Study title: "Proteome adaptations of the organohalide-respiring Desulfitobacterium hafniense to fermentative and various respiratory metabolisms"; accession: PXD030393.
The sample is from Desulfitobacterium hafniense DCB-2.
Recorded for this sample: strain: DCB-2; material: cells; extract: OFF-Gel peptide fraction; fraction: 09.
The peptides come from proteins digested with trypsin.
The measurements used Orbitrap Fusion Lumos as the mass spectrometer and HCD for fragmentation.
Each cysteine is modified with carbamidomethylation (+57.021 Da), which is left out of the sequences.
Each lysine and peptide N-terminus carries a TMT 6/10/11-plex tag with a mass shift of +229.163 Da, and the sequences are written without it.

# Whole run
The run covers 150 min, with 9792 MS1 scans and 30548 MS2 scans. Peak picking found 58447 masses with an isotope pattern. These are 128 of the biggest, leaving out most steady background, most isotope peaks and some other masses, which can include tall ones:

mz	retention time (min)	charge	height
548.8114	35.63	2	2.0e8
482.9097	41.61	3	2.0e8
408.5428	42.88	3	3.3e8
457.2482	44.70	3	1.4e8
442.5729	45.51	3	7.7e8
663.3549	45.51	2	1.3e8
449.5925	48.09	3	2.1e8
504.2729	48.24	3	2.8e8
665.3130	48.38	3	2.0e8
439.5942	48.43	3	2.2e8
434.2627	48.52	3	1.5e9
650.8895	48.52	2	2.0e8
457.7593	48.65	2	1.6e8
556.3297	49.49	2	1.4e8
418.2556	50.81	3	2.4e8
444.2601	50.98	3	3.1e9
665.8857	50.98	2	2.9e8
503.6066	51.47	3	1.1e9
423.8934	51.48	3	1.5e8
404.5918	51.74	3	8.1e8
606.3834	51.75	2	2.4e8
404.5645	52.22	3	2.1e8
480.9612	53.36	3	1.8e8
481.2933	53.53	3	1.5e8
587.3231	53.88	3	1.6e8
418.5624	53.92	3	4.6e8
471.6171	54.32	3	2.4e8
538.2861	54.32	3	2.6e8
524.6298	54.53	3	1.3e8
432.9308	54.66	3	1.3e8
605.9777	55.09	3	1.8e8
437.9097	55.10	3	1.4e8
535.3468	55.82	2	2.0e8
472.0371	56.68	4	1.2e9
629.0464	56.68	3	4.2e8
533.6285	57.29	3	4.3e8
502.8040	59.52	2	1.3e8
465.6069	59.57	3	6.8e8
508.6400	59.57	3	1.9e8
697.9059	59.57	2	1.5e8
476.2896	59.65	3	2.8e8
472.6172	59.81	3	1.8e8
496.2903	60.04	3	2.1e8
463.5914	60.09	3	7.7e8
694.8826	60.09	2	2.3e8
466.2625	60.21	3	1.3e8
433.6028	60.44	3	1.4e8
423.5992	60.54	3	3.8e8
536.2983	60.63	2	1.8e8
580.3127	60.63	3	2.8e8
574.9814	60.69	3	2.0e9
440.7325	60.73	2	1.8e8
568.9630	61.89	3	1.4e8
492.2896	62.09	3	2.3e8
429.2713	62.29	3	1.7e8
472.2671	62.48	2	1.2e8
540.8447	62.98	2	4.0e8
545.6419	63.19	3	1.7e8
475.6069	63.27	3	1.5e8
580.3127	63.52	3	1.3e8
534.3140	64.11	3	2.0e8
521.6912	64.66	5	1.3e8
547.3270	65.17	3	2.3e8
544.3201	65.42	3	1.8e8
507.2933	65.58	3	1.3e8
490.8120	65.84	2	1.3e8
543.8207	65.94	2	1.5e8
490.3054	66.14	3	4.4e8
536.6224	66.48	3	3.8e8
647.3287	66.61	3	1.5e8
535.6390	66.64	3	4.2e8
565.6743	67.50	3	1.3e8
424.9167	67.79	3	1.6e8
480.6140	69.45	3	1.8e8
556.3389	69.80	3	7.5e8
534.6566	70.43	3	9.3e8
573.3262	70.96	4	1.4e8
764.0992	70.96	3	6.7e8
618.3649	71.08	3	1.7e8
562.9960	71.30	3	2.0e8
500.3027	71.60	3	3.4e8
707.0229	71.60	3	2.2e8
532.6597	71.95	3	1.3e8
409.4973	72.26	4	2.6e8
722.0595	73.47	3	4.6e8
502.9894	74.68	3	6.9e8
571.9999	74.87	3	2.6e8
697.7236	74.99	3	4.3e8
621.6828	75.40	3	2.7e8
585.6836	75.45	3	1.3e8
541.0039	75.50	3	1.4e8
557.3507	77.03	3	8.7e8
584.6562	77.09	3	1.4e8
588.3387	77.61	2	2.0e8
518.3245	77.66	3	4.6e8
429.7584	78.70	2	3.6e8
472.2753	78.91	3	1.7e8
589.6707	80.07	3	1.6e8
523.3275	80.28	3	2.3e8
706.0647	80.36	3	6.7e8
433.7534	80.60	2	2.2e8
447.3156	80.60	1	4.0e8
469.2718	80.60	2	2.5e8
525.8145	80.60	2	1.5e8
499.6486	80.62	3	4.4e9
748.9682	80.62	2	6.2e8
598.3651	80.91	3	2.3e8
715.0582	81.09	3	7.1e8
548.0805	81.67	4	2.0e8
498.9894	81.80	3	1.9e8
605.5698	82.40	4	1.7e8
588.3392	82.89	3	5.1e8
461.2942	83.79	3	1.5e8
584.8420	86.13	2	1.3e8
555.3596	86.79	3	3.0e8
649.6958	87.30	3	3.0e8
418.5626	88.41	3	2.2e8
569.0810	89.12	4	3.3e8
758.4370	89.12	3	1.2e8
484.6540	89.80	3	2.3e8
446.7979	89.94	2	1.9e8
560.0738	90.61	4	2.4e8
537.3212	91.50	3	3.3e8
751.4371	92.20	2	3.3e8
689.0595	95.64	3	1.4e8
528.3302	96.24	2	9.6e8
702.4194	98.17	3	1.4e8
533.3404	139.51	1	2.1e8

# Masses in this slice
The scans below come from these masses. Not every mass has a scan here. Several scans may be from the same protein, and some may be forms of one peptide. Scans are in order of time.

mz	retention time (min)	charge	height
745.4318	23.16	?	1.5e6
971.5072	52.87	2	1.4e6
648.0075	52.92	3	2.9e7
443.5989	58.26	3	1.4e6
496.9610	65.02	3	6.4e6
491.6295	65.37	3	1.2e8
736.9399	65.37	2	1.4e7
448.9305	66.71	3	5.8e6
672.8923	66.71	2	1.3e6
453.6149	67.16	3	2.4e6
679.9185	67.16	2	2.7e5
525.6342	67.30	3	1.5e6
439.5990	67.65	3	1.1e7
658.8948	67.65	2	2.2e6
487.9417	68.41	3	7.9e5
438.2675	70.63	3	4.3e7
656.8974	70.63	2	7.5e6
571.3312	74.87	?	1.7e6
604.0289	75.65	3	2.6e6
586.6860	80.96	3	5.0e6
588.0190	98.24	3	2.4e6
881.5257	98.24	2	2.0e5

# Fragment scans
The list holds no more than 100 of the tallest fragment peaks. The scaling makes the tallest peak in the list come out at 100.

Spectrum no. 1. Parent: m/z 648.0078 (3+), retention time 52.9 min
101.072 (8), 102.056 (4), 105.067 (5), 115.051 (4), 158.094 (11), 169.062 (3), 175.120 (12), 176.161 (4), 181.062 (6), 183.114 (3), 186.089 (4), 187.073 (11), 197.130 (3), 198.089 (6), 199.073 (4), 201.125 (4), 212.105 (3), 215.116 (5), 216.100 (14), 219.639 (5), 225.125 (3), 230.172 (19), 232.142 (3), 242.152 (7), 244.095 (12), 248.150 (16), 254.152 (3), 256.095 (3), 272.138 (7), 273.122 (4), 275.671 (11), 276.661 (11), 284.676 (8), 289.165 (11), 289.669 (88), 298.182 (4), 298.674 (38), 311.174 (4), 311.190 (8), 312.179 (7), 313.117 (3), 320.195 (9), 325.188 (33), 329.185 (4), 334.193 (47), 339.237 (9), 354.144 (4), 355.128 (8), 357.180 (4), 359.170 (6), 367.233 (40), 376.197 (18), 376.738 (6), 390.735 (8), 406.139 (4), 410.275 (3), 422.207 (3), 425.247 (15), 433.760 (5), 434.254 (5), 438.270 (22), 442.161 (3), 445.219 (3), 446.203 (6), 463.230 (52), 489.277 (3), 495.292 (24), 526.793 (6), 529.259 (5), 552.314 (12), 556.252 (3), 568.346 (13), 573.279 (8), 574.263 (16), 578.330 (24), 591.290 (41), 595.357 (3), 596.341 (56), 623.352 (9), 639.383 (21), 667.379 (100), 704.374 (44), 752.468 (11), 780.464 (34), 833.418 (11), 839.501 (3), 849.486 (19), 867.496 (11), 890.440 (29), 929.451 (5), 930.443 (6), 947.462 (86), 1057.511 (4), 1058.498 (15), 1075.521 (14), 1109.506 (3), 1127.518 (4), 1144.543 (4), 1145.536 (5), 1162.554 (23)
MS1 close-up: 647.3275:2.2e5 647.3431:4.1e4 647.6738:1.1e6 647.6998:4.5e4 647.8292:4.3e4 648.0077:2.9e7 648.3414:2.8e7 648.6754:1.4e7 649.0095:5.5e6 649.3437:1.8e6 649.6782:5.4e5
Peaks accounted for:
- 101.07: imm Q
- 102.06: imm E
- 115.05: int. GG
- 158.09: y1-17
- 169.06: int. GE-18
- 175.12: y1
- 183.11: int. LS-18
- 186.09: int. QG
- 187.07: int. GE
- 198.09: int. SQ-18
- 201.13: int. LS
- 215.12: y2-17
- 216.10: int. SQ
- 219.64: b2^2+
- 230.17: tag ion
- 232.14: y2
- 242.15: int. LQ
- 244.10: int. GGE
- 248.15: b3^2+
- 272.14: y3-17
- 273.12: int. SQG
- 289.17: y3
- 289.67: b4-18^2+
- 298.67: b4^2+
- 311.17: int. LSQ-18
- 325.19: b5-18^2+
- 329.19: int. LSQ
- 334.19: b5^2+
- 339.24: a1
- 357.18: int. GGEL
- 359.17: y4-17
- 367.23: b1
- 376.20: y4
- 390.74: b6^2+
- 410.28: a2
- 425.25: b7-18^2+
- 434.25: b7^2+
- 438.27: b2
- 445.22: y5-18
- 446.20: y5-17
- 463.23: y5
- 489.28: b8-18^2+
- 495.29: b3
- 526.79: b9^2+
- 529.26: y11-18^2+
- 568.35: a4
- 573.28: y6-18
- 574.26: y6-17
- 578.33: b4-18
- 591.29: y6
- 596.34: b4
- 639.38: a5
- 667.38: b5
- 704.37: y7
- 752.47: a6
- 780.46: b6
- 833.42: y8
- 839.50: a7
- 849.49: b7-18
- 867.50: b7
- 890.44: y9
- 929.45: y10-18
- 930.44: y10-17
- 947.46: y10
- 1057.51: y11-18
- 1058.50: y11-17
- 1075.52: y11
- 1144.54: y12-18
- 1145.54: y12-17
- 1162.55: y12
Rank 1: HAGTALSQGGELQSSGGR
Confidence: 99%
Protein: Phosphoribosylamine--glycine ligase (purD, B8FP07)

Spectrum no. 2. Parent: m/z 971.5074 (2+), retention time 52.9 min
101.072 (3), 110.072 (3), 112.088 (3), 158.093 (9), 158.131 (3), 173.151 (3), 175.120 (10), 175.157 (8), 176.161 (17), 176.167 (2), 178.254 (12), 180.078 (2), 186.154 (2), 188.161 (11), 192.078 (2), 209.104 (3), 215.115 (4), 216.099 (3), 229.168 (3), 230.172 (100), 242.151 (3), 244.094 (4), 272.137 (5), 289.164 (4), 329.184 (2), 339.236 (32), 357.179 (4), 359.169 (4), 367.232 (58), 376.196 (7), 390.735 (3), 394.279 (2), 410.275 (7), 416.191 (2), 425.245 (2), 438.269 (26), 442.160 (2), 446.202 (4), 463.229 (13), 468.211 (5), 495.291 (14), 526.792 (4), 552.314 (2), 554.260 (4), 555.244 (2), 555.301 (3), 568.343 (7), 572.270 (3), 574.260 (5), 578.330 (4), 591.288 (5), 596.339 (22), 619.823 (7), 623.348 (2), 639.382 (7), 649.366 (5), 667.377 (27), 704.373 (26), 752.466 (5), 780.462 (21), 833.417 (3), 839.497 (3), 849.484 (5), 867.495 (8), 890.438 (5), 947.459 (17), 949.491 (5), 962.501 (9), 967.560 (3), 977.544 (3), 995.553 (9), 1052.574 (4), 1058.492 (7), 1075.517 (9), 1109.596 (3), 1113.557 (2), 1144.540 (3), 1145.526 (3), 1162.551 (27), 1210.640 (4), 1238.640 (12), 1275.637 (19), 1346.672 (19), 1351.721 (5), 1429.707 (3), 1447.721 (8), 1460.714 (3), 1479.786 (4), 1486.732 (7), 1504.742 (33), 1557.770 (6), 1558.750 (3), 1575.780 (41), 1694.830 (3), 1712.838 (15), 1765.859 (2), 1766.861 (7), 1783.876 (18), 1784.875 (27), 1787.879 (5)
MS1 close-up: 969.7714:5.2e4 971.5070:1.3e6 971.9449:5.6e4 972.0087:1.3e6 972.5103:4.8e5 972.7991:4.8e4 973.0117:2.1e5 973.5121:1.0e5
The same neutral mass as scan 1, at another charge and at about the same time. Shared peaks include scan 1's y5, y6, y7, y8, y9, y10, y11 and y12.
Peaks accounted for:
- 101.07: imm Q
- 110.07: imm H
- 112.09: imm R-17
- 158.09: y1-17
- 175.12: y1
- 215.12: y2-17
- 216.10: int. SQ
- 230.17: tag ion
- 242.15: int. LQ
- 244.09: int. GGE
- 272.14: y3-17
- 289.16: y3
- 329.18: int. LSQ
- 339.24: a1
- 357.18: int. GGEL
- 359.17: y4-17
- 367.23: b1
- 376.20: y4
- 410.28: a2
- 438.27: b2
- 446.20: y5-17
- 463.23: y5
- 495.29: b3
- 526.79: b9^2+
- 555.30: b10^2+
- 568.34: a4
- 574.26: y6-17
- 578.33: b4-18
- 591.29: y6
- 596.34: b4
- 619.82: b11^2+
- 639.38: a5
- 649.37: b5-18
- 667.38: b5
- 704.37: y7
- 752.47: a6
- 780.46: b6
- 833.42: y8
- 839.50: a7
- 849.48: b7-18
- 867.50: b7
- 890.44: y9
- 947.46: y10
- 962.50: prec-18^2+
- 967.56: a8
- 977.54: b8-18
- 995.55: b8
- 1052.57: b9
- 1058.49: y11-17
- 1075.52: y11
- 1109.60: b10
- 1144.54: y12-18
- 1145.53: y12-17
- 1162.55: y12
- 1210.64: a11
- 1238.64: b11
- 1275.64: y13
- 1346.67: y14
- 1351.72: b12
- 1429.71: y15-18
- 1447.72: y15
- 1479.79: b13
- 1486.73: y16-18
- 1504.74: y16
- 1557.77: y17-18
- 1558.75: y17-17
- 1575.78: y17
Rank 1: HAGTALSQGGELQSSGGR
Confidence: 99%
Protein: Phosphoribosylamine--glycine ligase (purD, B8FP07)

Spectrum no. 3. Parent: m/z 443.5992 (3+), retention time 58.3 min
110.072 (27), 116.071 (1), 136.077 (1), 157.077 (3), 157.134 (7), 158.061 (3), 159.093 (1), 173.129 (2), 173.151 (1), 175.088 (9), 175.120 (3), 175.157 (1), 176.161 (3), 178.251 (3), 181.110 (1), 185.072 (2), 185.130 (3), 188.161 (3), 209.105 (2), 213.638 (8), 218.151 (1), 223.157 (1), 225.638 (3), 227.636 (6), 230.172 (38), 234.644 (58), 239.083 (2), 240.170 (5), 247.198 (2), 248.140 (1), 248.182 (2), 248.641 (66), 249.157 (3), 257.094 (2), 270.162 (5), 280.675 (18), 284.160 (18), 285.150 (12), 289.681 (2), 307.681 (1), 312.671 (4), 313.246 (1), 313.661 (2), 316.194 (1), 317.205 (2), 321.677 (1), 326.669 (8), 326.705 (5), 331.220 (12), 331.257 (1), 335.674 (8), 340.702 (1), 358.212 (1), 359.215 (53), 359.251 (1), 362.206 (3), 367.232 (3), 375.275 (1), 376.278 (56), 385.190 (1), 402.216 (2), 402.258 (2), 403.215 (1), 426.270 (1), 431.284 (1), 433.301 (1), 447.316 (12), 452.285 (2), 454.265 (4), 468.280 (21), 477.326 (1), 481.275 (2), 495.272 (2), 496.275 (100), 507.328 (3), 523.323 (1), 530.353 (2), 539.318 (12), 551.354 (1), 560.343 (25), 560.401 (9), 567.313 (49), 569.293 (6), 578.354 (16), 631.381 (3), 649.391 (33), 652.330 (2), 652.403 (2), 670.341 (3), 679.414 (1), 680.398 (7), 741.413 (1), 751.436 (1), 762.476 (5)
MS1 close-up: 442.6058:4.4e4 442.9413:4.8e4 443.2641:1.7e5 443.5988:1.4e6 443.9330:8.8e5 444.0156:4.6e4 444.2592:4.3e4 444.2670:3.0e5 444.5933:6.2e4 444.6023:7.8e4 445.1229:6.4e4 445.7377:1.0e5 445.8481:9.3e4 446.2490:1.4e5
Peaks accounted for:
- 110.07: imm H
- 157.13: int. AL-28
- 159.09: imm W
- 181.11: int. HA-28
- 185.13: int. AL
- 209.11: int. HA
- 230.17: tag ion
- 248.64: b2^2+
- 284.16: b3^2+
- 289.68: y2^2+
- 331.22: a1
- 340.70: b4^2+
- 359.22: b1
- 359.25: y1-17
- 376.28: y1
- 468.28: a2
- 496.28: b2
- 539.32: a3
- 560.34: y2-18
- 567.31: b3
- 578.35: y2
- 631.38: y3-18
- 649.39: y3
- 652.40: a4
- 680.40: b4
- 751.44: b5
- 762.48: y4
Rank 1: EHALAW[+15.9949]K
Confidence: 90%
Protein: Phosphoribosylamine--glycine ligase (purD, B8FP07)

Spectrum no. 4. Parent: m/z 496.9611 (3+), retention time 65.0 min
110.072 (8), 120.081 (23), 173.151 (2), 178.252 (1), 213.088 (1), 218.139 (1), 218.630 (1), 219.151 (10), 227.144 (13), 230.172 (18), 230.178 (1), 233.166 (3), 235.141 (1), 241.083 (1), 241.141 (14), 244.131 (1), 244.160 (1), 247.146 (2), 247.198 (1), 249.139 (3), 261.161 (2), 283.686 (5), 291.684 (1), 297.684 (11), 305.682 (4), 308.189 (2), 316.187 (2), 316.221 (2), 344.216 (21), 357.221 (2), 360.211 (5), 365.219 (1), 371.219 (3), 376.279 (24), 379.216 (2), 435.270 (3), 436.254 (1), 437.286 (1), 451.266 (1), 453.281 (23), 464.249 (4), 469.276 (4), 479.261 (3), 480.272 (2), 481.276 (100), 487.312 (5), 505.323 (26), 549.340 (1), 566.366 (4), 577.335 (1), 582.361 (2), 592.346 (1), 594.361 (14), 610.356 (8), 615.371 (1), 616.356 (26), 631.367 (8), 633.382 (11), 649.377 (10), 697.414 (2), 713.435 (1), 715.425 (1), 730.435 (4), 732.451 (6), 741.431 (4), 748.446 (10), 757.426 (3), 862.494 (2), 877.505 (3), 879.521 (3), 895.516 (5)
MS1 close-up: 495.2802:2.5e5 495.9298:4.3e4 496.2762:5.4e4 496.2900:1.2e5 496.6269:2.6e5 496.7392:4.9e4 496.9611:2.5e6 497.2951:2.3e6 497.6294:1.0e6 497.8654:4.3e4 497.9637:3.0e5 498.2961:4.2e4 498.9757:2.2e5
Peaks accounted for: none made
Rank 1: no confident match

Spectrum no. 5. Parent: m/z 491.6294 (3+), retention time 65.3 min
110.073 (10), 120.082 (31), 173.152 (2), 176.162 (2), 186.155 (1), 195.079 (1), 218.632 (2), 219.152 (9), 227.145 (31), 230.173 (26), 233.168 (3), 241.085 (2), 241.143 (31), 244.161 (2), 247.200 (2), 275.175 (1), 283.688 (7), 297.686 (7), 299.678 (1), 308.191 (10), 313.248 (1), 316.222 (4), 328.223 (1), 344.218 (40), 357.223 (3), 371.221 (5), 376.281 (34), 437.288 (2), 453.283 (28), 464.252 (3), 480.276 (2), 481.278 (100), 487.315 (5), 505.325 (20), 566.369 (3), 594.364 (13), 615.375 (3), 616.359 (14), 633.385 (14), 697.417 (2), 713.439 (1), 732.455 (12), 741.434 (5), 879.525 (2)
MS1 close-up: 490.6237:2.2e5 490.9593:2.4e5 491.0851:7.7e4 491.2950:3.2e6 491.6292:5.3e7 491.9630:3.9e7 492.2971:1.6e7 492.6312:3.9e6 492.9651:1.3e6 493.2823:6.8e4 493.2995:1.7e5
Peaks accounted for:
- 110.07: imm H
- 120.08: imm F
- 230.17: tag ion
- 241.14: b2^2+
- 244.16: y2-18^2+
- 297.69: b3^2+
- 308.19: y3-18^2+
- 316.22: a1
- 344.22: b1
- 371.22: b4^2+
- 376.28: y1
- 453.28: a2
- 464.25: b2-17
- 481.28: b2
- 487.32: y2-18
- 505.33: y2
- 566.37: a3
- 594.36: b3
- 615.38: y3-18
- 616.36: y3-17
- 633.39: y3
- 713.44: a4
- 732.46: y4
- 741.43: b4
- 879.53: y5
Rank 1: NHIFVQEK
Confidence: 99%
Protein: CRISPR-associated protein, CT1132 family (Dhaf_3938, B8FSG4)

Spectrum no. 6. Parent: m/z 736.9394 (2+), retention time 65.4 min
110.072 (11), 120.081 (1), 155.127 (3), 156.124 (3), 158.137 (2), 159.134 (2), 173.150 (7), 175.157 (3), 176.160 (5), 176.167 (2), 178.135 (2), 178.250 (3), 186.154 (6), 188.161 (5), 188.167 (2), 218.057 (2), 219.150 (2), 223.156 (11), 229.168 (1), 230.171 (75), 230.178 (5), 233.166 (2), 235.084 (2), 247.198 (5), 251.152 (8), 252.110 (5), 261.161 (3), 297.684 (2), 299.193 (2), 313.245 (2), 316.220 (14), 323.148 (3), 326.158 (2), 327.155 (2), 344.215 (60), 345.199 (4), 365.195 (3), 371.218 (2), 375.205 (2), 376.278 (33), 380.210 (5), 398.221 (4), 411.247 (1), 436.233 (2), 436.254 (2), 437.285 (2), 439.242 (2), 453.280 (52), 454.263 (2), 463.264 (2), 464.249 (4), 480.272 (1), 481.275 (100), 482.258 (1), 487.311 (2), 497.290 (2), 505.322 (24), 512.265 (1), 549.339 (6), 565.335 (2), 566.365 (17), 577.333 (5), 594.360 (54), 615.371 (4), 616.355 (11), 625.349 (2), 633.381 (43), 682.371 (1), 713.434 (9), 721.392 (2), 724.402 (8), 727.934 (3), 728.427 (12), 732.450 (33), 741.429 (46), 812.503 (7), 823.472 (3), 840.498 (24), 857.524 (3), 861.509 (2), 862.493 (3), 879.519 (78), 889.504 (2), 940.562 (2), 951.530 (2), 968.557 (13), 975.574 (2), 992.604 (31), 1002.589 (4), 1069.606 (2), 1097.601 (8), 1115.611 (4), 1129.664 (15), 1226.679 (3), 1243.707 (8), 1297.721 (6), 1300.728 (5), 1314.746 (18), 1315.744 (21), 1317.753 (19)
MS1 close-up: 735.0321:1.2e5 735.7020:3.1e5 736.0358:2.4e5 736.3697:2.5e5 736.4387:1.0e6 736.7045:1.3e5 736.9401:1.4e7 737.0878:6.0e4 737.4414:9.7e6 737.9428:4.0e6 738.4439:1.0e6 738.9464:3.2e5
The same neutral mass as scan 5, at another charge and at about the same time. The peaks in common include scan 5's b3, b4, b4^2+, y1, y2, y3, y4 and y5.
Peaks accounted for:
- 110.07: imm H
- 120.08: imm F
- 223.16: int. HI-28
- 230.17: tag ion
- 233.17: int. IF-28
- 251.15: int. HI
- 261.16: int. IF
- 316.22: a1
- 344.22: b1
- 371.22: b4^2+
- 375.21: int. FVQ
- 376.28: y1
- 398.22: int. HIF
- 453.28: a2
- 463.26: b2-18
- 464.25: b2-17
- 481.28: b2
- 487.31: y2-18
- 497.29: int. HIFV
- 505.32: y2
- 565.34: y7^2+
- 566.37: a3
- 577.33: b3-17
- 594.36: b3
- 615.37: y3-18
- 616.36: y3-17
- 633.38: y3
- 713.43: a4
- 724.40: b4-17
- 727.93: prec-18^2+
- 728.43: prec-17^2+
- 732.45: y4
- 741.43: b4
- 812.50: a5
- 823.47: b5-17
- 840.50: b5
- 861.51: y5-18
- 862.49: y5-17
- 879.52: y5
- 940.56: a6
- 951.53: b6-17
- 968.56: b6
- 975.57: y6-17
- 992.60: y6
- 1069.61: a7
- 1097.60: b7
- 1129.66: y7
Rank 1: NHIFVQEK
Confidence: 99%
Protein: CRISPR-associated protein, CT1132 family (Dhaf_3938, B8FSG4)

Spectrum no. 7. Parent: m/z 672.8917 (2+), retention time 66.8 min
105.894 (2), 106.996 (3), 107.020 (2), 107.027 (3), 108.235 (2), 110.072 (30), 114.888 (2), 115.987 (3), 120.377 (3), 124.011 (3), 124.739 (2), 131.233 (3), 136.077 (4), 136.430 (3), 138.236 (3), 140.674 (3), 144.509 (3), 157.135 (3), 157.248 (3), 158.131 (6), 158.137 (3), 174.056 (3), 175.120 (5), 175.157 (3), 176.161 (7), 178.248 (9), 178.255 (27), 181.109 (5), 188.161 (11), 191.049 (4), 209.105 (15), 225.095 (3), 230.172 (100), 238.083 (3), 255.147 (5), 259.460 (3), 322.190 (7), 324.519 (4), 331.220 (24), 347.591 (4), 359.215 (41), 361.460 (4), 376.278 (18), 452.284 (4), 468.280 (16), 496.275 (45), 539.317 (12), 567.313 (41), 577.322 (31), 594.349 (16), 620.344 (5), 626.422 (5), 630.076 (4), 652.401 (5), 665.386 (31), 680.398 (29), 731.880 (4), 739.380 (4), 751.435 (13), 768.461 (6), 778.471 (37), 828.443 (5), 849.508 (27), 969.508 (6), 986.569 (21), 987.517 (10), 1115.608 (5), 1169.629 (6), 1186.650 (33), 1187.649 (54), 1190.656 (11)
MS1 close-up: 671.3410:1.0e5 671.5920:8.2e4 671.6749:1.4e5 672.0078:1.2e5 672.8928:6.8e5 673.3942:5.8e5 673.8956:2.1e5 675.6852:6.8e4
Compared with scan 3, the neutral mass is about 15.99 Da heavier. Shared peaks include that scan's b1, b2, b3, b4, b5 and y1. Moved by the same mass: scan 3's y2 to 594.35, y3 to 665.39, y4 to 778.47.
Peaks accounted for:
- 110.07: imm H
- 181.11: int. HA-28
- 209.11: int. HA
- 230.17: tag ion
- 322.19: int. HAL
- 331.22: a1
- 359.22: b1
- 376.28: y1
- 468.28: a2
- 496.28: b2
- 539.32: a3
- 567.31: b3
- 577.32: y2-17
- 594.35: y2
- 652.40: a4
- 665.39: y3
- 680.40: b4
- 751.44: b5
- 778.47: y4
- 849.51: y5
- 969.51: b6
- 986.57: y6
Rank 1: EHALAW[+31.9898]K
Confidence: 90%
Protein: Phosphoribosylamine--glycine ligase (purD, B8FP07)

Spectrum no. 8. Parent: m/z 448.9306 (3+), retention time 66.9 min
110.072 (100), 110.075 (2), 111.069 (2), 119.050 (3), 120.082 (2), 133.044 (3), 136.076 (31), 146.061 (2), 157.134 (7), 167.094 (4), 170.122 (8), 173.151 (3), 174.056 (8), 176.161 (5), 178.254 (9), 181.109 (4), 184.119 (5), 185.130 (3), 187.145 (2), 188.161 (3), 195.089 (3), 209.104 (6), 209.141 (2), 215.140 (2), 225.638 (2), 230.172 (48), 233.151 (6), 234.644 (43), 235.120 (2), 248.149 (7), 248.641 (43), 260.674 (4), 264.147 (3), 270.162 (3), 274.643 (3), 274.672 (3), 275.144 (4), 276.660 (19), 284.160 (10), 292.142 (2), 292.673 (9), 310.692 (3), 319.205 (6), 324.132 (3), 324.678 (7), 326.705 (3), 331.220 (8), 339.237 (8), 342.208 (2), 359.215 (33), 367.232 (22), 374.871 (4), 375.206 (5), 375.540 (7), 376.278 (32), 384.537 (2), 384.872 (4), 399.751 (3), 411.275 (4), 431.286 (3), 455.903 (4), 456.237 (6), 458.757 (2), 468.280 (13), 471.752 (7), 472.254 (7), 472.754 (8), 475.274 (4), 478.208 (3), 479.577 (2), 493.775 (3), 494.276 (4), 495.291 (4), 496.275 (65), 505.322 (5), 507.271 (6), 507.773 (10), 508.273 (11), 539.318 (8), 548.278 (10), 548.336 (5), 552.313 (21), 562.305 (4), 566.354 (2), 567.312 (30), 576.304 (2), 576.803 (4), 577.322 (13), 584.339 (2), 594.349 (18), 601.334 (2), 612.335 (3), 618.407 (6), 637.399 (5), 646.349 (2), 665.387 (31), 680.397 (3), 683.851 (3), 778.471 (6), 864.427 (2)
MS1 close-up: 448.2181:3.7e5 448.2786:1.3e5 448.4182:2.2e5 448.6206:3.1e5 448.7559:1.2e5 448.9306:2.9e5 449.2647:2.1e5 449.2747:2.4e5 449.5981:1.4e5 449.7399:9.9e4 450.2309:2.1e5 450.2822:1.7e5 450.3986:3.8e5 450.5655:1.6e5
The same neutral mass as scan 7, in a different charge state and at about the same time. The peaks in common include that scan's b1, b2, b3, b4, y1, y2, y3 and y4.
Peaks accounted for:
- 110.07: imm H
- 157.13: int. AL-28
- 181.11: int. HA-28
- 185.13: int. AL
- 209.10: int. HA
- 230.17: tag ion
- 248.64: b2^2+
- 284.16: b3^2+
- 331.22: a1
- 359.22: b1
- 376.28: y1
- 468.28: a2
- 496.28: b2
- 539.32: a3
- 567.31: b3
- 577.32: y2-17
- 594.35: y2
- 665.39: y3
- 680.40: b4
- 778.47: y4
Rank 1: EHALAW[+31.9898]K
Confidence: 90%
Protein: Phosphoribosylamine--glycine ligase (purD, B8FP07)

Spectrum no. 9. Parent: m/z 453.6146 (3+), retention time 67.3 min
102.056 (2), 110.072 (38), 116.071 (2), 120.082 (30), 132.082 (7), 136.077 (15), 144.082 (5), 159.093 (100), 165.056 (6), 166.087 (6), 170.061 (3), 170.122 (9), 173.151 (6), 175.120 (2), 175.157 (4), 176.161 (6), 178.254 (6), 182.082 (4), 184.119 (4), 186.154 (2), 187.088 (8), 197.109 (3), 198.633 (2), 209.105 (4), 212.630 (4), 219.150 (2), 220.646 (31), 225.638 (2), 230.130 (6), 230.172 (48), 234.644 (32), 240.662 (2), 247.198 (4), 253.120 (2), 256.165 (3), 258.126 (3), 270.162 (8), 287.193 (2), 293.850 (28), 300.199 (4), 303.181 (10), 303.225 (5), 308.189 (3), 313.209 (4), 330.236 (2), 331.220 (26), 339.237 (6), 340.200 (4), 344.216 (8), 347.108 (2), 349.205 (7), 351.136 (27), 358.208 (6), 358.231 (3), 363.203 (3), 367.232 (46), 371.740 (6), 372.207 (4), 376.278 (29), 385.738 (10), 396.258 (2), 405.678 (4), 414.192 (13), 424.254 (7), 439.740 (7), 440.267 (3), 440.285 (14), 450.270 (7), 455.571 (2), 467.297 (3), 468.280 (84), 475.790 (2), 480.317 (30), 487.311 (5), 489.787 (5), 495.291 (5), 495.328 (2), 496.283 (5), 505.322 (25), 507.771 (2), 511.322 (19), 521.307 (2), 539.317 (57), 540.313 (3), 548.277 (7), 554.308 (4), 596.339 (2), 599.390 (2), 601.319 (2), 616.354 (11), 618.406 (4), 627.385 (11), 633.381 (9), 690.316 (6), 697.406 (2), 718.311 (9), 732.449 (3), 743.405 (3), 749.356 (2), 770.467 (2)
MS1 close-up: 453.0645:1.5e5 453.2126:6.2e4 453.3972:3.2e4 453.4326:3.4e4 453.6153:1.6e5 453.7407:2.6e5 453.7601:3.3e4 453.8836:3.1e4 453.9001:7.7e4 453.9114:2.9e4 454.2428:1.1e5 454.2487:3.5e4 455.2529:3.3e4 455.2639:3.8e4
Against scan 6, the neutral mass is about 114.04 Da lighter. The peaks in common include that scan's y1, y2, y3 and y4. Shifted by that mass: that scan's b2 to 367.23 (b1 here), b3 to 480.32 (b2 here), b4 to 627.39 (b3 here).
Peaks accounted for:
- 102.06: imm E
- 110.07: imm H
- 120.08: imm F
- 184.12: b1^2+
- 230.17: tag ion
- 240.66: b2^2+
- 308.19: y3-18^2+
- 339.24: a1
- 367.23: b1
- 376.28: y1
- 440.27: y5^2+
- 480.32: b2
- 487.31: y2-18
- 505.32: y2
- 599.39: a3
- 616.35: y3-17
- 627.39: b3
- 633.38: y3
- 732.45: y4
Rank 1: HIFVQEK
Confidence: 98%
Protein: CRISPR-associated protein, CT1132 family (Dhaf_3938, B8FSG4)

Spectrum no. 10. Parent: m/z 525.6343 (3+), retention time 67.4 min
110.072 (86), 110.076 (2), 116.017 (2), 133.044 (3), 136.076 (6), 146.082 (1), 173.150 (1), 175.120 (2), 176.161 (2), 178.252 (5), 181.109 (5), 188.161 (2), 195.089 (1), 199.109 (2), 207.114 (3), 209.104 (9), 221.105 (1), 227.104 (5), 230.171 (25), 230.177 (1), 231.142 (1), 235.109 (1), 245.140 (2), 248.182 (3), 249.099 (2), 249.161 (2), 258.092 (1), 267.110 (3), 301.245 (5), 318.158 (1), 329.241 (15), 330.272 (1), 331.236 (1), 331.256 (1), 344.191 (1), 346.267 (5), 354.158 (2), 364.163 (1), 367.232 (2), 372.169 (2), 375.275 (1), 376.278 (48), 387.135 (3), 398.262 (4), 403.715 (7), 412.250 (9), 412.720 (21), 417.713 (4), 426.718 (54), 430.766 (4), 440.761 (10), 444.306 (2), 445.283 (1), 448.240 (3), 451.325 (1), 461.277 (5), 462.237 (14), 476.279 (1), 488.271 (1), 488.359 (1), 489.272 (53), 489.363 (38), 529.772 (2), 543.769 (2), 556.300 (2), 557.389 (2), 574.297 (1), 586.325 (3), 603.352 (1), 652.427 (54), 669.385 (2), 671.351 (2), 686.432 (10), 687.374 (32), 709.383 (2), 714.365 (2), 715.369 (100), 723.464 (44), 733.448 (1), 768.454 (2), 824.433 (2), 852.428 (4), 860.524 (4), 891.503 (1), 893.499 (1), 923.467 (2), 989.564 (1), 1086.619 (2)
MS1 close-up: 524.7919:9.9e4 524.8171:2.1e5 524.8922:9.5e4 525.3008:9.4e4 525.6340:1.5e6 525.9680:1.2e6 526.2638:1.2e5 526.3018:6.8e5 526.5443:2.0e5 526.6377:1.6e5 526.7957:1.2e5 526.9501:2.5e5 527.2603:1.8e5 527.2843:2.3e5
Peaks accounted for:
- 110.07: imm H
- 133.04: imm C(cam)
- 136.08: imm Y
- 181.11: int. HA-28
- 199.11: int. PE-28
- 207.11: int. AY-28
- 209.10: int. HA
- 227.10: int. PE
- 230.17: tag ion
- 235.11: int. AY
- 249.10: int. EH-18
- 258.09: int. CP
- 267.11: int. EH
- 301.25: a1
- 329.24: b1
- 364.16: int. PEH
- 372.17: int. HAY
- 376.28: y1
- 387.14: int. CPE
- 417.71: b5-18^2+
- 426.72: b5^2+
- 430.77: y5^2+
- 461.28: a2
- 462.24: b6^2+
- 489.27: b2
- 489.36: y2
- 543.77: b7^2+
- 586.33: b3
- 652.43: y3
- 687.37: a4
- 715.37: b4
- 723.46: y4
- 824.43: a5
- 852.43: b5
- 860.52: y5
- 923.47: b6
- 989.56: y6
- 1086.62: y7
Rank 1: VCPEHAYIK
Confidence: 99%
Protein: 4Fe-4S ferredoxin iron-sulfur binding domain protein (Dhaf_4572, B8FWS5)

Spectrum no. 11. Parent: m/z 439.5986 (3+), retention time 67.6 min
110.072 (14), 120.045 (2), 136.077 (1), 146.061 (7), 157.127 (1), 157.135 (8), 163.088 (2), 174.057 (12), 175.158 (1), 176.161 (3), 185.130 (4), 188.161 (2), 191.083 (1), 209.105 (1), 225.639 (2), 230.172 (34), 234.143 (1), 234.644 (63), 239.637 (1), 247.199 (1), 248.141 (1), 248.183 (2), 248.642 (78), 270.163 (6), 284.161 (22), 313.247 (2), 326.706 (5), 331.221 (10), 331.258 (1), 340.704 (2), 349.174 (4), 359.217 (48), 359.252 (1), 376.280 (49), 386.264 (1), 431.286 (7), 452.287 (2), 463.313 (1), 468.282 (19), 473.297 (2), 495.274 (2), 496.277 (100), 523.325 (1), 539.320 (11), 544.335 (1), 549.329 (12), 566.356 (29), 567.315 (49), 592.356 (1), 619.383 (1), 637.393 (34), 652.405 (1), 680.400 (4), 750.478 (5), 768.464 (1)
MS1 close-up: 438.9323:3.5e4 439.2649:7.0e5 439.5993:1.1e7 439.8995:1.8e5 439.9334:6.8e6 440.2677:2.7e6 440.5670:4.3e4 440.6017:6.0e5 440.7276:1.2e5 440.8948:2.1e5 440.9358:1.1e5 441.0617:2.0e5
Against scan 3, this peptide measures about 12.00 Da lighter. Shared peaks include that scan's b1, b2, b2^2+, b3, b3^2+, b4, b4^2+ and y1. Shifted by that mass: scan 3's y2 to 566.36, y3 to 637.39, y4 to 750.48.
Peaks accounted for:
- 110.07: imm H
- 157.14: int. AL-28
- 185.13: int. AL
- 209.11: int. HA
- 230.17: tag ion
- 239.64: b2-18^2+
- 248.64: b2^2+
- 284.16: b3^2+
- 331.22: a1
- 340.70: b4^2+
- 359.22: b1
- 359.25: y1-17
- 376.28: y1
- 468.28: a2
- 496.28: b2
- 539.32: a3
- 549.33: y2-17
- 566.36: y2
- 567.32: b3
- 619.38: y3-18
- 637.39: y3
- 652.41: a4
- 680.40: b4
- 750.48: y4
Rank 1: EHALAW[+3.9949]K
Confidence: 90%
Protein: Phosphoribosylamine--glycine ligase (purD, B8FP07)

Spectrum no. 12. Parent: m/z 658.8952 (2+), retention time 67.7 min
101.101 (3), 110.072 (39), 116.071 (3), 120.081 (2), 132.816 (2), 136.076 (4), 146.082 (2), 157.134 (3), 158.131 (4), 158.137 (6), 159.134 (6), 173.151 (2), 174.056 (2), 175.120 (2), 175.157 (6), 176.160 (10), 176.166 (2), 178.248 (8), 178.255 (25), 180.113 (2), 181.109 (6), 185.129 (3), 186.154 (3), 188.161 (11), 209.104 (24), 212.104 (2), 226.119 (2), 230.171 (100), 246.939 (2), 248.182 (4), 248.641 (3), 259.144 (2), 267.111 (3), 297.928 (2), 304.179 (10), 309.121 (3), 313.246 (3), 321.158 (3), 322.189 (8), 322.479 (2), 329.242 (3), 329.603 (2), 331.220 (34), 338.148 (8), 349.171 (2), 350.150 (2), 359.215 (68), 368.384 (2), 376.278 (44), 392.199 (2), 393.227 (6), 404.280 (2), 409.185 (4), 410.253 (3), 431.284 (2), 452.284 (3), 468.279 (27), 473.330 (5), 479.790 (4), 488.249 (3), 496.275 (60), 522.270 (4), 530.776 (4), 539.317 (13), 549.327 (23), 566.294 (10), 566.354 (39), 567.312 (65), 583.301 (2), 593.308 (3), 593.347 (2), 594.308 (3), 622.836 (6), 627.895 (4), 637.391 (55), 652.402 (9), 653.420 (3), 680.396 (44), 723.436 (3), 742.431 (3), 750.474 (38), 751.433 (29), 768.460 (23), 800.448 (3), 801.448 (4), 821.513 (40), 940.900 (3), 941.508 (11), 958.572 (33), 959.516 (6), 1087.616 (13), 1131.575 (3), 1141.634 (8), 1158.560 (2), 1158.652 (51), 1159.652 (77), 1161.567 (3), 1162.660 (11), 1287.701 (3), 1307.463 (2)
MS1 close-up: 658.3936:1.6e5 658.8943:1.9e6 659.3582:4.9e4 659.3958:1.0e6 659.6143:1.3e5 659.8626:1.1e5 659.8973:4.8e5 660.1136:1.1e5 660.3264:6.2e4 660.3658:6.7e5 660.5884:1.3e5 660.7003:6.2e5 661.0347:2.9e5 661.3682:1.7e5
The same neutral mass as scan 11, at another charge and at about the same time. Recurring here: scan 11's b1, b2, b3, b4, y1, y2, y3 and y4.
Peaks accounted for:
- 110.07: imm H
- 157.13: int. AL-28
- 181.11: int. HA-28
- 185.13: int. AL
- 209.10: int. HA
- 230.17: tag ion
- 322.19: int. HAL
- 331.22: a1
- 359.22: b1
- 376.28: y1
- 393.23: int. HALA
- 468.28: a2
- 479.79: y6^2+
- 496.28: b2
- 539.32: a3
- 549.33: y2-17
- 566.35: y2
- 567.31: b3
- 637.39: y3
- 652.40: a4
- 680.40: b4
- 723.44: a5
- 750.47: y4
- 751.43: b5
- 821.51: y5
- 941.51: b6
- 958.57: y6
Rank 1: EHALAW[+3.9949]K
Confidence: 90%
Protein: Phosphoribosylamine--glycine ligase (purD, B8FP07)

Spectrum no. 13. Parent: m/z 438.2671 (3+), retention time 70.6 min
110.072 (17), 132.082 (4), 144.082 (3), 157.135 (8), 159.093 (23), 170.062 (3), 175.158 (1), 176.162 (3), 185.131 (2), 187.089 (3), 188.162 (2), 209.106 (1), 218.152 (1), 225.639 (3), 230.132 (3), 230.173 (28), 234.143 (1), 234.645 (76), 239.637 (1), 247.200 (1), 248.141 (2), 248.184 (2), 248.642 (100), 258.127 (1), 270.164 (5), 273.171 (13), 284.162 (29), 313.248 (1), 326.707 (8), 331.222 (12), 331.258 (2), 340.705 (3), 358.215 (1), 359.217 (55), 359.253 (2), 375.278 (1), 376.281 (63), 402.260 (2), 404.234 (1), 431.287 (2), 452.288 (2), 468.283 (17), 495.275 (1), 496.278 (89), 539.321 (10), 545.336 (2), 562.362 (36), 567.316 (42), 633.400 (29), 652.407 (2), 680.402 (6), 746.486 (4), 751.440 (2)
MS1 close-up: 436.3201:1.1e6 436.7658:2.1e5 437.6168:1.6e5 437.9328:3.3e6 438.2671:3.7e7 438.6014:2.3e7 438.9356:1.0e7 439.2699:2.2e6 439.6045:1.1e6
Relative to scan 11, the neutral mass is about 3.99 Da lighter. Shared peaks include scan 11's b1, b2, b2^2+, b3, b3^2+, b4, b4^2+ and y1. Moved by the same mass: scan 11's y2 to 562.36, y3 to 633.40, y4 to 746.49.
Peaks accounted for:
- 110.07: imm H
- 157.14: int. AL-28
- 159.09: imm W
- 185.13: int. AL
- 209.11: int. HA
- 230.13: int. AW-28
- 230.17: tag ion
- 239.64: b2-18^2+
- 248.64: b2^2+
- 258.13: int. AW
- 273.17: y2-17^2+
- 284.16: b3^2+
- 331.22: a1
- 340.71: b4^2+
- 359.22: b1
- 359.25: y1-17
- 376.28: y1
- 468.28: a2
- 496.28: b2
- 539.32: a3
- 545.34: y2-17
- 562.36: y2
- 567.32: b3
- 633.40: y3
- 652.41: a4
- 680.40: b4
- 746.49: y4
- 751.44: b5
Rank 1: EHALAWK
Confidence: 99%
Protein: Phosphoribosylamine--glycine ligase (purD, B8FP07)

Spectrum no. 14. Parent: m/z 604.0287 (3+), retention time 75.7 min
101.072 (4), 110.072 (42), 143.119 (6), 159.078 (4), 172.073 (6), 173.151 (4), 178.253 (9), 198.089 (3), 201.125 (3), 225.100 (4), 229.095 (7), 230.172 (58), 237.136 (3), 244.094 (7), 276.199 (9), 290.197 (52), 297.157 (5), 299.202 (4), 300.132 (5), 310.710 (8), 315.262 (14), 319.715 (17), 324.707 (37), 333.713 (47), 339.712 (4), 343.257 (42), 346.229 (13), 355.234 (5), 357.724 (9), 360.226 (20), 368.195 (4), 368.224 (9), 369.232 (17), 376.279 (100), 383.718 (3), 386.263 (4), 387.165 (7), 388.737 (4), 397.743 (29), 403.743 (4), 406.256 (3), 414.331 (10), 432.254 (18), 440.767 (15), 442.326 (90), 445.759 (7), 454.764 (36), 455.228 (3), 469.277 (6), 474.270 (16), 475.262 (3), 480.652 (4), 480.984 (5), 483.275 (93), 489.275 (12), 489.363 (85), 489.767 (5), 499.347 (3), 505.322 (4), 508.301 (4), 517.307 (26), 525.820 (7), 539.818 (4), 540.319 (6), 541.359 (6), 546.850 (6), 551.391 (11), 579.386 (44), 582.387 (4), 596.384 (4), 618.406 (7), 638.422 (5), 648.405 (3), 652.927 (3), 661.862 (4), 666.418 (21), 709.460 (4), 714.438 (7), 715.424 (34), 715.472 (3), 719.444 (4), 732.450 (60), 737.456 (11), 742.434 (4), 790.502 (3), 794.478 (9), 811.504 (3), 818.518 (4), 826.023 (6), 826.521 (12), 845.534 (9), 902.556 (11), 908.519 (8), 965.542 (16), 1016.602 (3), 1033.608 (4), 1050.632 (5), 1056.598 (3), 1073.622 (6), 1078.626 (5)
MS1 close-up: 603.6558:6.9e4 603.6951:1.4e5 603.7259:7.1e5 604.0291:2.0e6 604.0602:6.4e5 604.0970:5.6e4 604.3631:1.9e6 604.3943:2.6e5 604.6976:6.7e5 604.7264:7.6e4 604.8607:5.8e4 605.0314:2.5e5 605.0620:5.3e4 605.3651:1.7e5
Peaks accounted for:
- 101.07: imm Q
- 110.07: imm H
- 159.08: int. SA
- 172.07: int. GN
- 225.10: int. HS
- 229.10: int. GNG
- 230.17: tag ion
- 237.14: int. VH
- 244.09: int. QD
- 290.20: b3^2+
- 300.13: int. AGNG
- 315.26: a1
- 324.71: b4-18^2+
- 333.71: b4^2+
- 343.26: b1
- 357.72: y4-18^2+
- 360.23: b5-18^2+
- 369.23: b5^2+
- 376.28: y1
- 388.74: b6-18^2+
- 397.74: b6^2+
- 414.33: a2
- 442.33: b2
- 445.76: b7-18^2+
- 454.76: b7^2+
- 474.27: b8-18^2+
- 483.28: b8^2+
- 489.36: y2
- 539.82: b9^2+
- 551.39: a3
- 579.39: b3
- 638.42: a4
- 648.41: b4-18
- 666.42: b4
- 709.46: a5
- 714.44: y4-18
- 715.42: y4-17
- 719.44: b5-18
- 732.45: y4
- 737.46: b5
- 794.48: b6
- 845.53: y5
- 902.56: y6
- 908.52: b7
- 965.54: b8
- 1016.60: y7
- 1050.63: a9
- 1056.60: y8-17
- 1073.62: y8
- 1078.63: b9
Rank 1: LVHSAGNGLQDIK
Confidence: 99%
Protein: Putative cell wall binding repeat 2-containing protein (Dhaf_2312, B8FTA9)

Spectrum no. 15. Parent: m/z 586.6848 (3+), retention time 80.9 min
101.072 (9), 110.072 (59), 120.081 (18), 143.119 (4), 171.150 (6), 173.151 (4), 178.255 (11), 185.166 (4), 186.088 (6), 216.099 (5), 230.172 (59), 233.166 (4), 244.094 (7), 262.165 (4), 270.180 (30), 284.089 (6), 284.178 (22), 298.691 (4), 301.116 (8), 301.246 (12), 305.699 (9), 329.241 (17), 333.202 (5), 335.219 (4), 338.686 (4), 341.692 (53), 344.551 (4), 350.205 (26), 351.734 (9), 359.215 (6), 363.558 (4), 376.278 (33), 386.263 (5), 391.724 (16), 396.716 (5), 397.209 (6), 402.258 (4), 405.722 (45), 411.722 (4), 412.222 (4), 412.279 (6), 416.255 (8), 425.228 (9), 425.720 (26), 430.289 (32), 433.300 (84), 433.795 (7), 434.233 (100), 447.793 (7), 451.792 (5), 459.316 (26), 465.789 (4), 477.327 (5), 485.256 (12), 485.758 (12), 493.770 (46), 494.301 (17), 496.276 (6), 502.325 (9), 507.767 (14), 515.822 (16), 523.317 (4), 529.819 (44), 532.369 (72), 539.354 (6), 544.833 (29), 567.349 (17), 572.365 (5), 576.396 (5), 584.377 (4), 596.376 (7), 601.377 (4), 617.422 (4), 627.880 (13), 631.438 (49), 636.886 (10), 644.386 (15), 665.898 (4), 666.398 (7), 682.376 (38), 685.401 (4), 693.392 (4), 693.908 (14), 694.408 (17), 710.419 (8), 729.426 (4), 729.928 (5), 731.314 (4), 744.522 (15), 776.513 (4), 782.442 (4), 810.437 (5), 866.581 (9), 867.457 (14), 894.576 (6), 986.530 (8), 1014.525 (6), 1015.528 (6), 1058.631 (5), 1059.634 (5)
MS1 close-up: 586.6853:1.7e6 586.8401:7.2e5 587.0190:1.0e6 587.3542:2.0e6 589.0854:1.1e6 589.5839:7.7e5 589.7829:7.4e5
Peaks accounted for:
- 101.07: imm Q
- 110.07: imm H
- 120.08: imm F
- 186.09: int. QG
- 216.10: int. DQ-28
- 230.17: tag ion
- 244.09: int. DQ
- 284.18: b3^2+
- 301.12: int. DQG
- 301.25: a1
- 329.24: b1
- 341.69: b4^2+
- 376.28: y1
- 396.72: b5-18^2+
- 397.21: b5-17^2+
- 405.72: b5^2+
- 412.28: b2-18
- 425.23: b6-18^2+
- 425.72: b6-17^2+
- 430.29: b2
- 433.30: y2
- 434.23: b6^2+
- 507.77: b7^2+
- 532.37: y3
- 539.35: a3
- 567.35: b3
- 631.44: y4
- 682.38: b4
- 744.52: y5
- 782.44: a5
- 810.44: b5
- 867.46: b6
- 986.53: a7
- 1014.53: b7
- 1015.53: b7 isotope
Rank 1: VTHDQGFIVVGK
Confidence: 99%
Protein: Putative cell wall binding repeat 2-containing protein (Dhaf_2312, B8FTA9)

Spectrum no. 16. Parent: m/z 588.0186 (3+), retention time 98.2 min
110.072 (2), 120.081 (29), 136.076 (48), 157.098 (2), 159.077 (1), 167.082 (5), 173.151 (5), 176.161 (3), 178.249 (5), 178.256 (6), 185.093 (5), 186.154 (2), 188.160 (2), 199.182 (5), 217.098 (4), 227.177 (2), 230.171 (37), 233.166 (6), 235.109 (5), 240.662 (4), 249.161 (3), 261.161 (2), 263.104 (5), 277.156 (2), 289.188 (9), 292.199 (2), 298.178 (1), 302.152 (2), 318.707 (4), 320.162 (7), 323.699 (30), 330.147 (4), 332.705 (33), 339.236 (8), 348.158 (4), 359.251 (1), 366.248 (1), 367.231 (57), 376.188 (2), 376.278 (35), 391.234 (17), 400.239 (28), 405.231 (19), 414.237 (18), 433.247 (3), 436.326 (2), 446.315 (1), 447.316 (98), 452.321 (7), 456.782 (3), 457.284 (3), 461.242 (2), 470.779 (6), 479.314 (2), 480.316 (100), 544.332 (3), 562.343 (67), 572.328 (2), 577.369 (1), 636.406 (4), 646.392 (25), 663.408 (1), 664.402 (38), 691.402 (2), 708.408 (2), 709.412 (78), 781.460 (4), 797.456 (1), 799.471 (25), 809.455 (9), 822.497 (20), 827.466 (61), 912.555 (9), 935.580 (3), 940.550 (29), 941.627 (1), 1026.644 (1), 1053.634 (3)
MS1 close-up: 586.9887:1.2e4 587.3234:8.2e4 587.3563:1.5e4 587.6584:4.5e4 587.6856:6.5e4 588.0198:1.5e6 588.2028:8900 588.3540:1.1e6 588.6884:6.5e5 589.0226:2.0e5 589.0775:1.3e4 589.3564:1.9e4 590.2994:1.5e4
Peaks accounted for:
- 110.07: imm H
- 120.08: imm F
- 136.08: imm Y
- 157.10: int. PS-28
- 167.08: int. PS-18
- 185.09: int. PS
- 199.18: int. LI-28
- 227.18: int. LI
- 230.17: tag ion
- 233.17: int. IF-28
- 235.11: int. FD-28
- 240.66: b2^2+
- 249.16: int. YL-28
- 261.16: int. IF
- 263.10: int. FD
- 277.16: int. YL
- 289.19: b3^2+
- 298.18: int. LPS
- 323.70: b4-18^2+
- 330.15: int. PSY-18
- 332.71: b4^2+
- 339.24: a1
- 348.16: int. PSY
- 359.25: y1-17
- 367.23: b1
- 376.19: int. IFD
- 376.28: y1
- 405.23: b5-18^2+
- 414.24: b5^2+
- 447.32: y2
- 452.32: a2
- 461.24: int. LPSY
- 470.78: b6^2+
- 480.32: b2
- 544.33: y3-18
- 562.34: y3
- 577.37: b3
- 636.41: a4
- 646.39: b4-18
- 664.40: b4
- 691.40: y4-18
- 709.41: y4
- 799.47: a5
- 809.46: b5-18
- 822.50: y5
- 827.47: b5
- 912.56: a6
- 935.58: y6
- 940.55: b6
- 1053.63: b7
Rank 1: HLPSYLIFDAK
Confidence: 99%
Protein: Succinate dehydrogenase (Dhaf_0773, B8FWV1)

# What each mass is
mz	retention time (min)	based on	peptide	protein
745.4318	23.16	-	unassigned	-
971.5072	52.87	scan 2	HAGTALSQGGELQSSGGR	purD
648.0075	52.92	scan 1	HAGTALSQGGELQSSGGR	purD
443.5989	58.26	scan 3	EHALAW[+15.9949]K	purD
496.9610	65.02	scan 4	unassigned	-
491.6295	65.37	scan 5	NHIFVQEK	CRISPR-associated protein, CT1132 family (B8FSG4)
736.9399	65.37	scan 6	NHIFVQEK	CRISPR-associated protein, CT1132 family (B8FSG4)
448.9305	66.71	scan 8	EHALAW[+31.9898]K	purD
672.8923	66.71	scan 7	EHALAW[+31.9898]K	purD
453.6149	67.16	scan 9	HIFVQEK	CRISPR-associated protein, CT1132 family (B8FSG4)
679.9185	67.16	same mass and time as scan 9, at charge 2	HIFVQEK	CRISPR-associated protein, CT1132 family (B8FSG4)
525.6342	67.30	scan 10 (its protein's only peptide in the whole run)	VCPEHAYIK	4Fe-4S ferredoxin iron-sulfur binding domain protein (B8FWS5) (rests on one peptide)
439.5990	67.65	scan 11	EHALAW[+3.9949]K	purD
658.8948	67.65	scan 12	EHALAW[+3.9949]K	purD
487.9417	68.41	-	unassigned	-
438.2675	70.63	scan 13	EHALAWK	purD
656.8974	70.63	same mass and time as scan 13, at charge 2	EHALAWK	purD
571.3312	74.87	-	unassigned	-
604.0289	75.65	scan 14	LVHSAGNGLQDIK	Putative cell wall binding repeat 2-containing protein (B8FTA9)
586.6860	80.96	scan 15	VTHDQGFIVVGK	Putative cell wall binding repeat 2-containing protein (B8FTA9)
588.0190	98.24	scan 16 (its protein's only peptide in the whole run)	HLPSYLIFDAK	Succinate dehydrogenase (B8FWV1) (rests on one peptide)
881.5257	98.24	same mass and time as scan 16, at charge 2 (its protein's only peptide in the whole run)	HLPSYLIFDAK	Succinate dehydrogenase (B8FWV1) (rests on one peptide)

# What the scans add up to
- Scans 1, 2, 3, 7, 8, 11, 12 and 13: 2 peptides of Phosphoribosylamine--glycine ligase (purD, B8FP07). These scans cover residues 14-20 and 361-378 of its 419 residues.
- Scans 5, 6 and 9: 2 peptides of CRISPR-associated protein, CT1132 family (Dhaf_3938, B8FSG4). These scans cover residues 66-73 of its 316 residues.
- Scans 14 and 15: 2 peptides of Putative cell wall binding repeat 2-containing protein (Dhaf_2312, B8FTA9). These scans cover residues 299-323 of its 769 residues.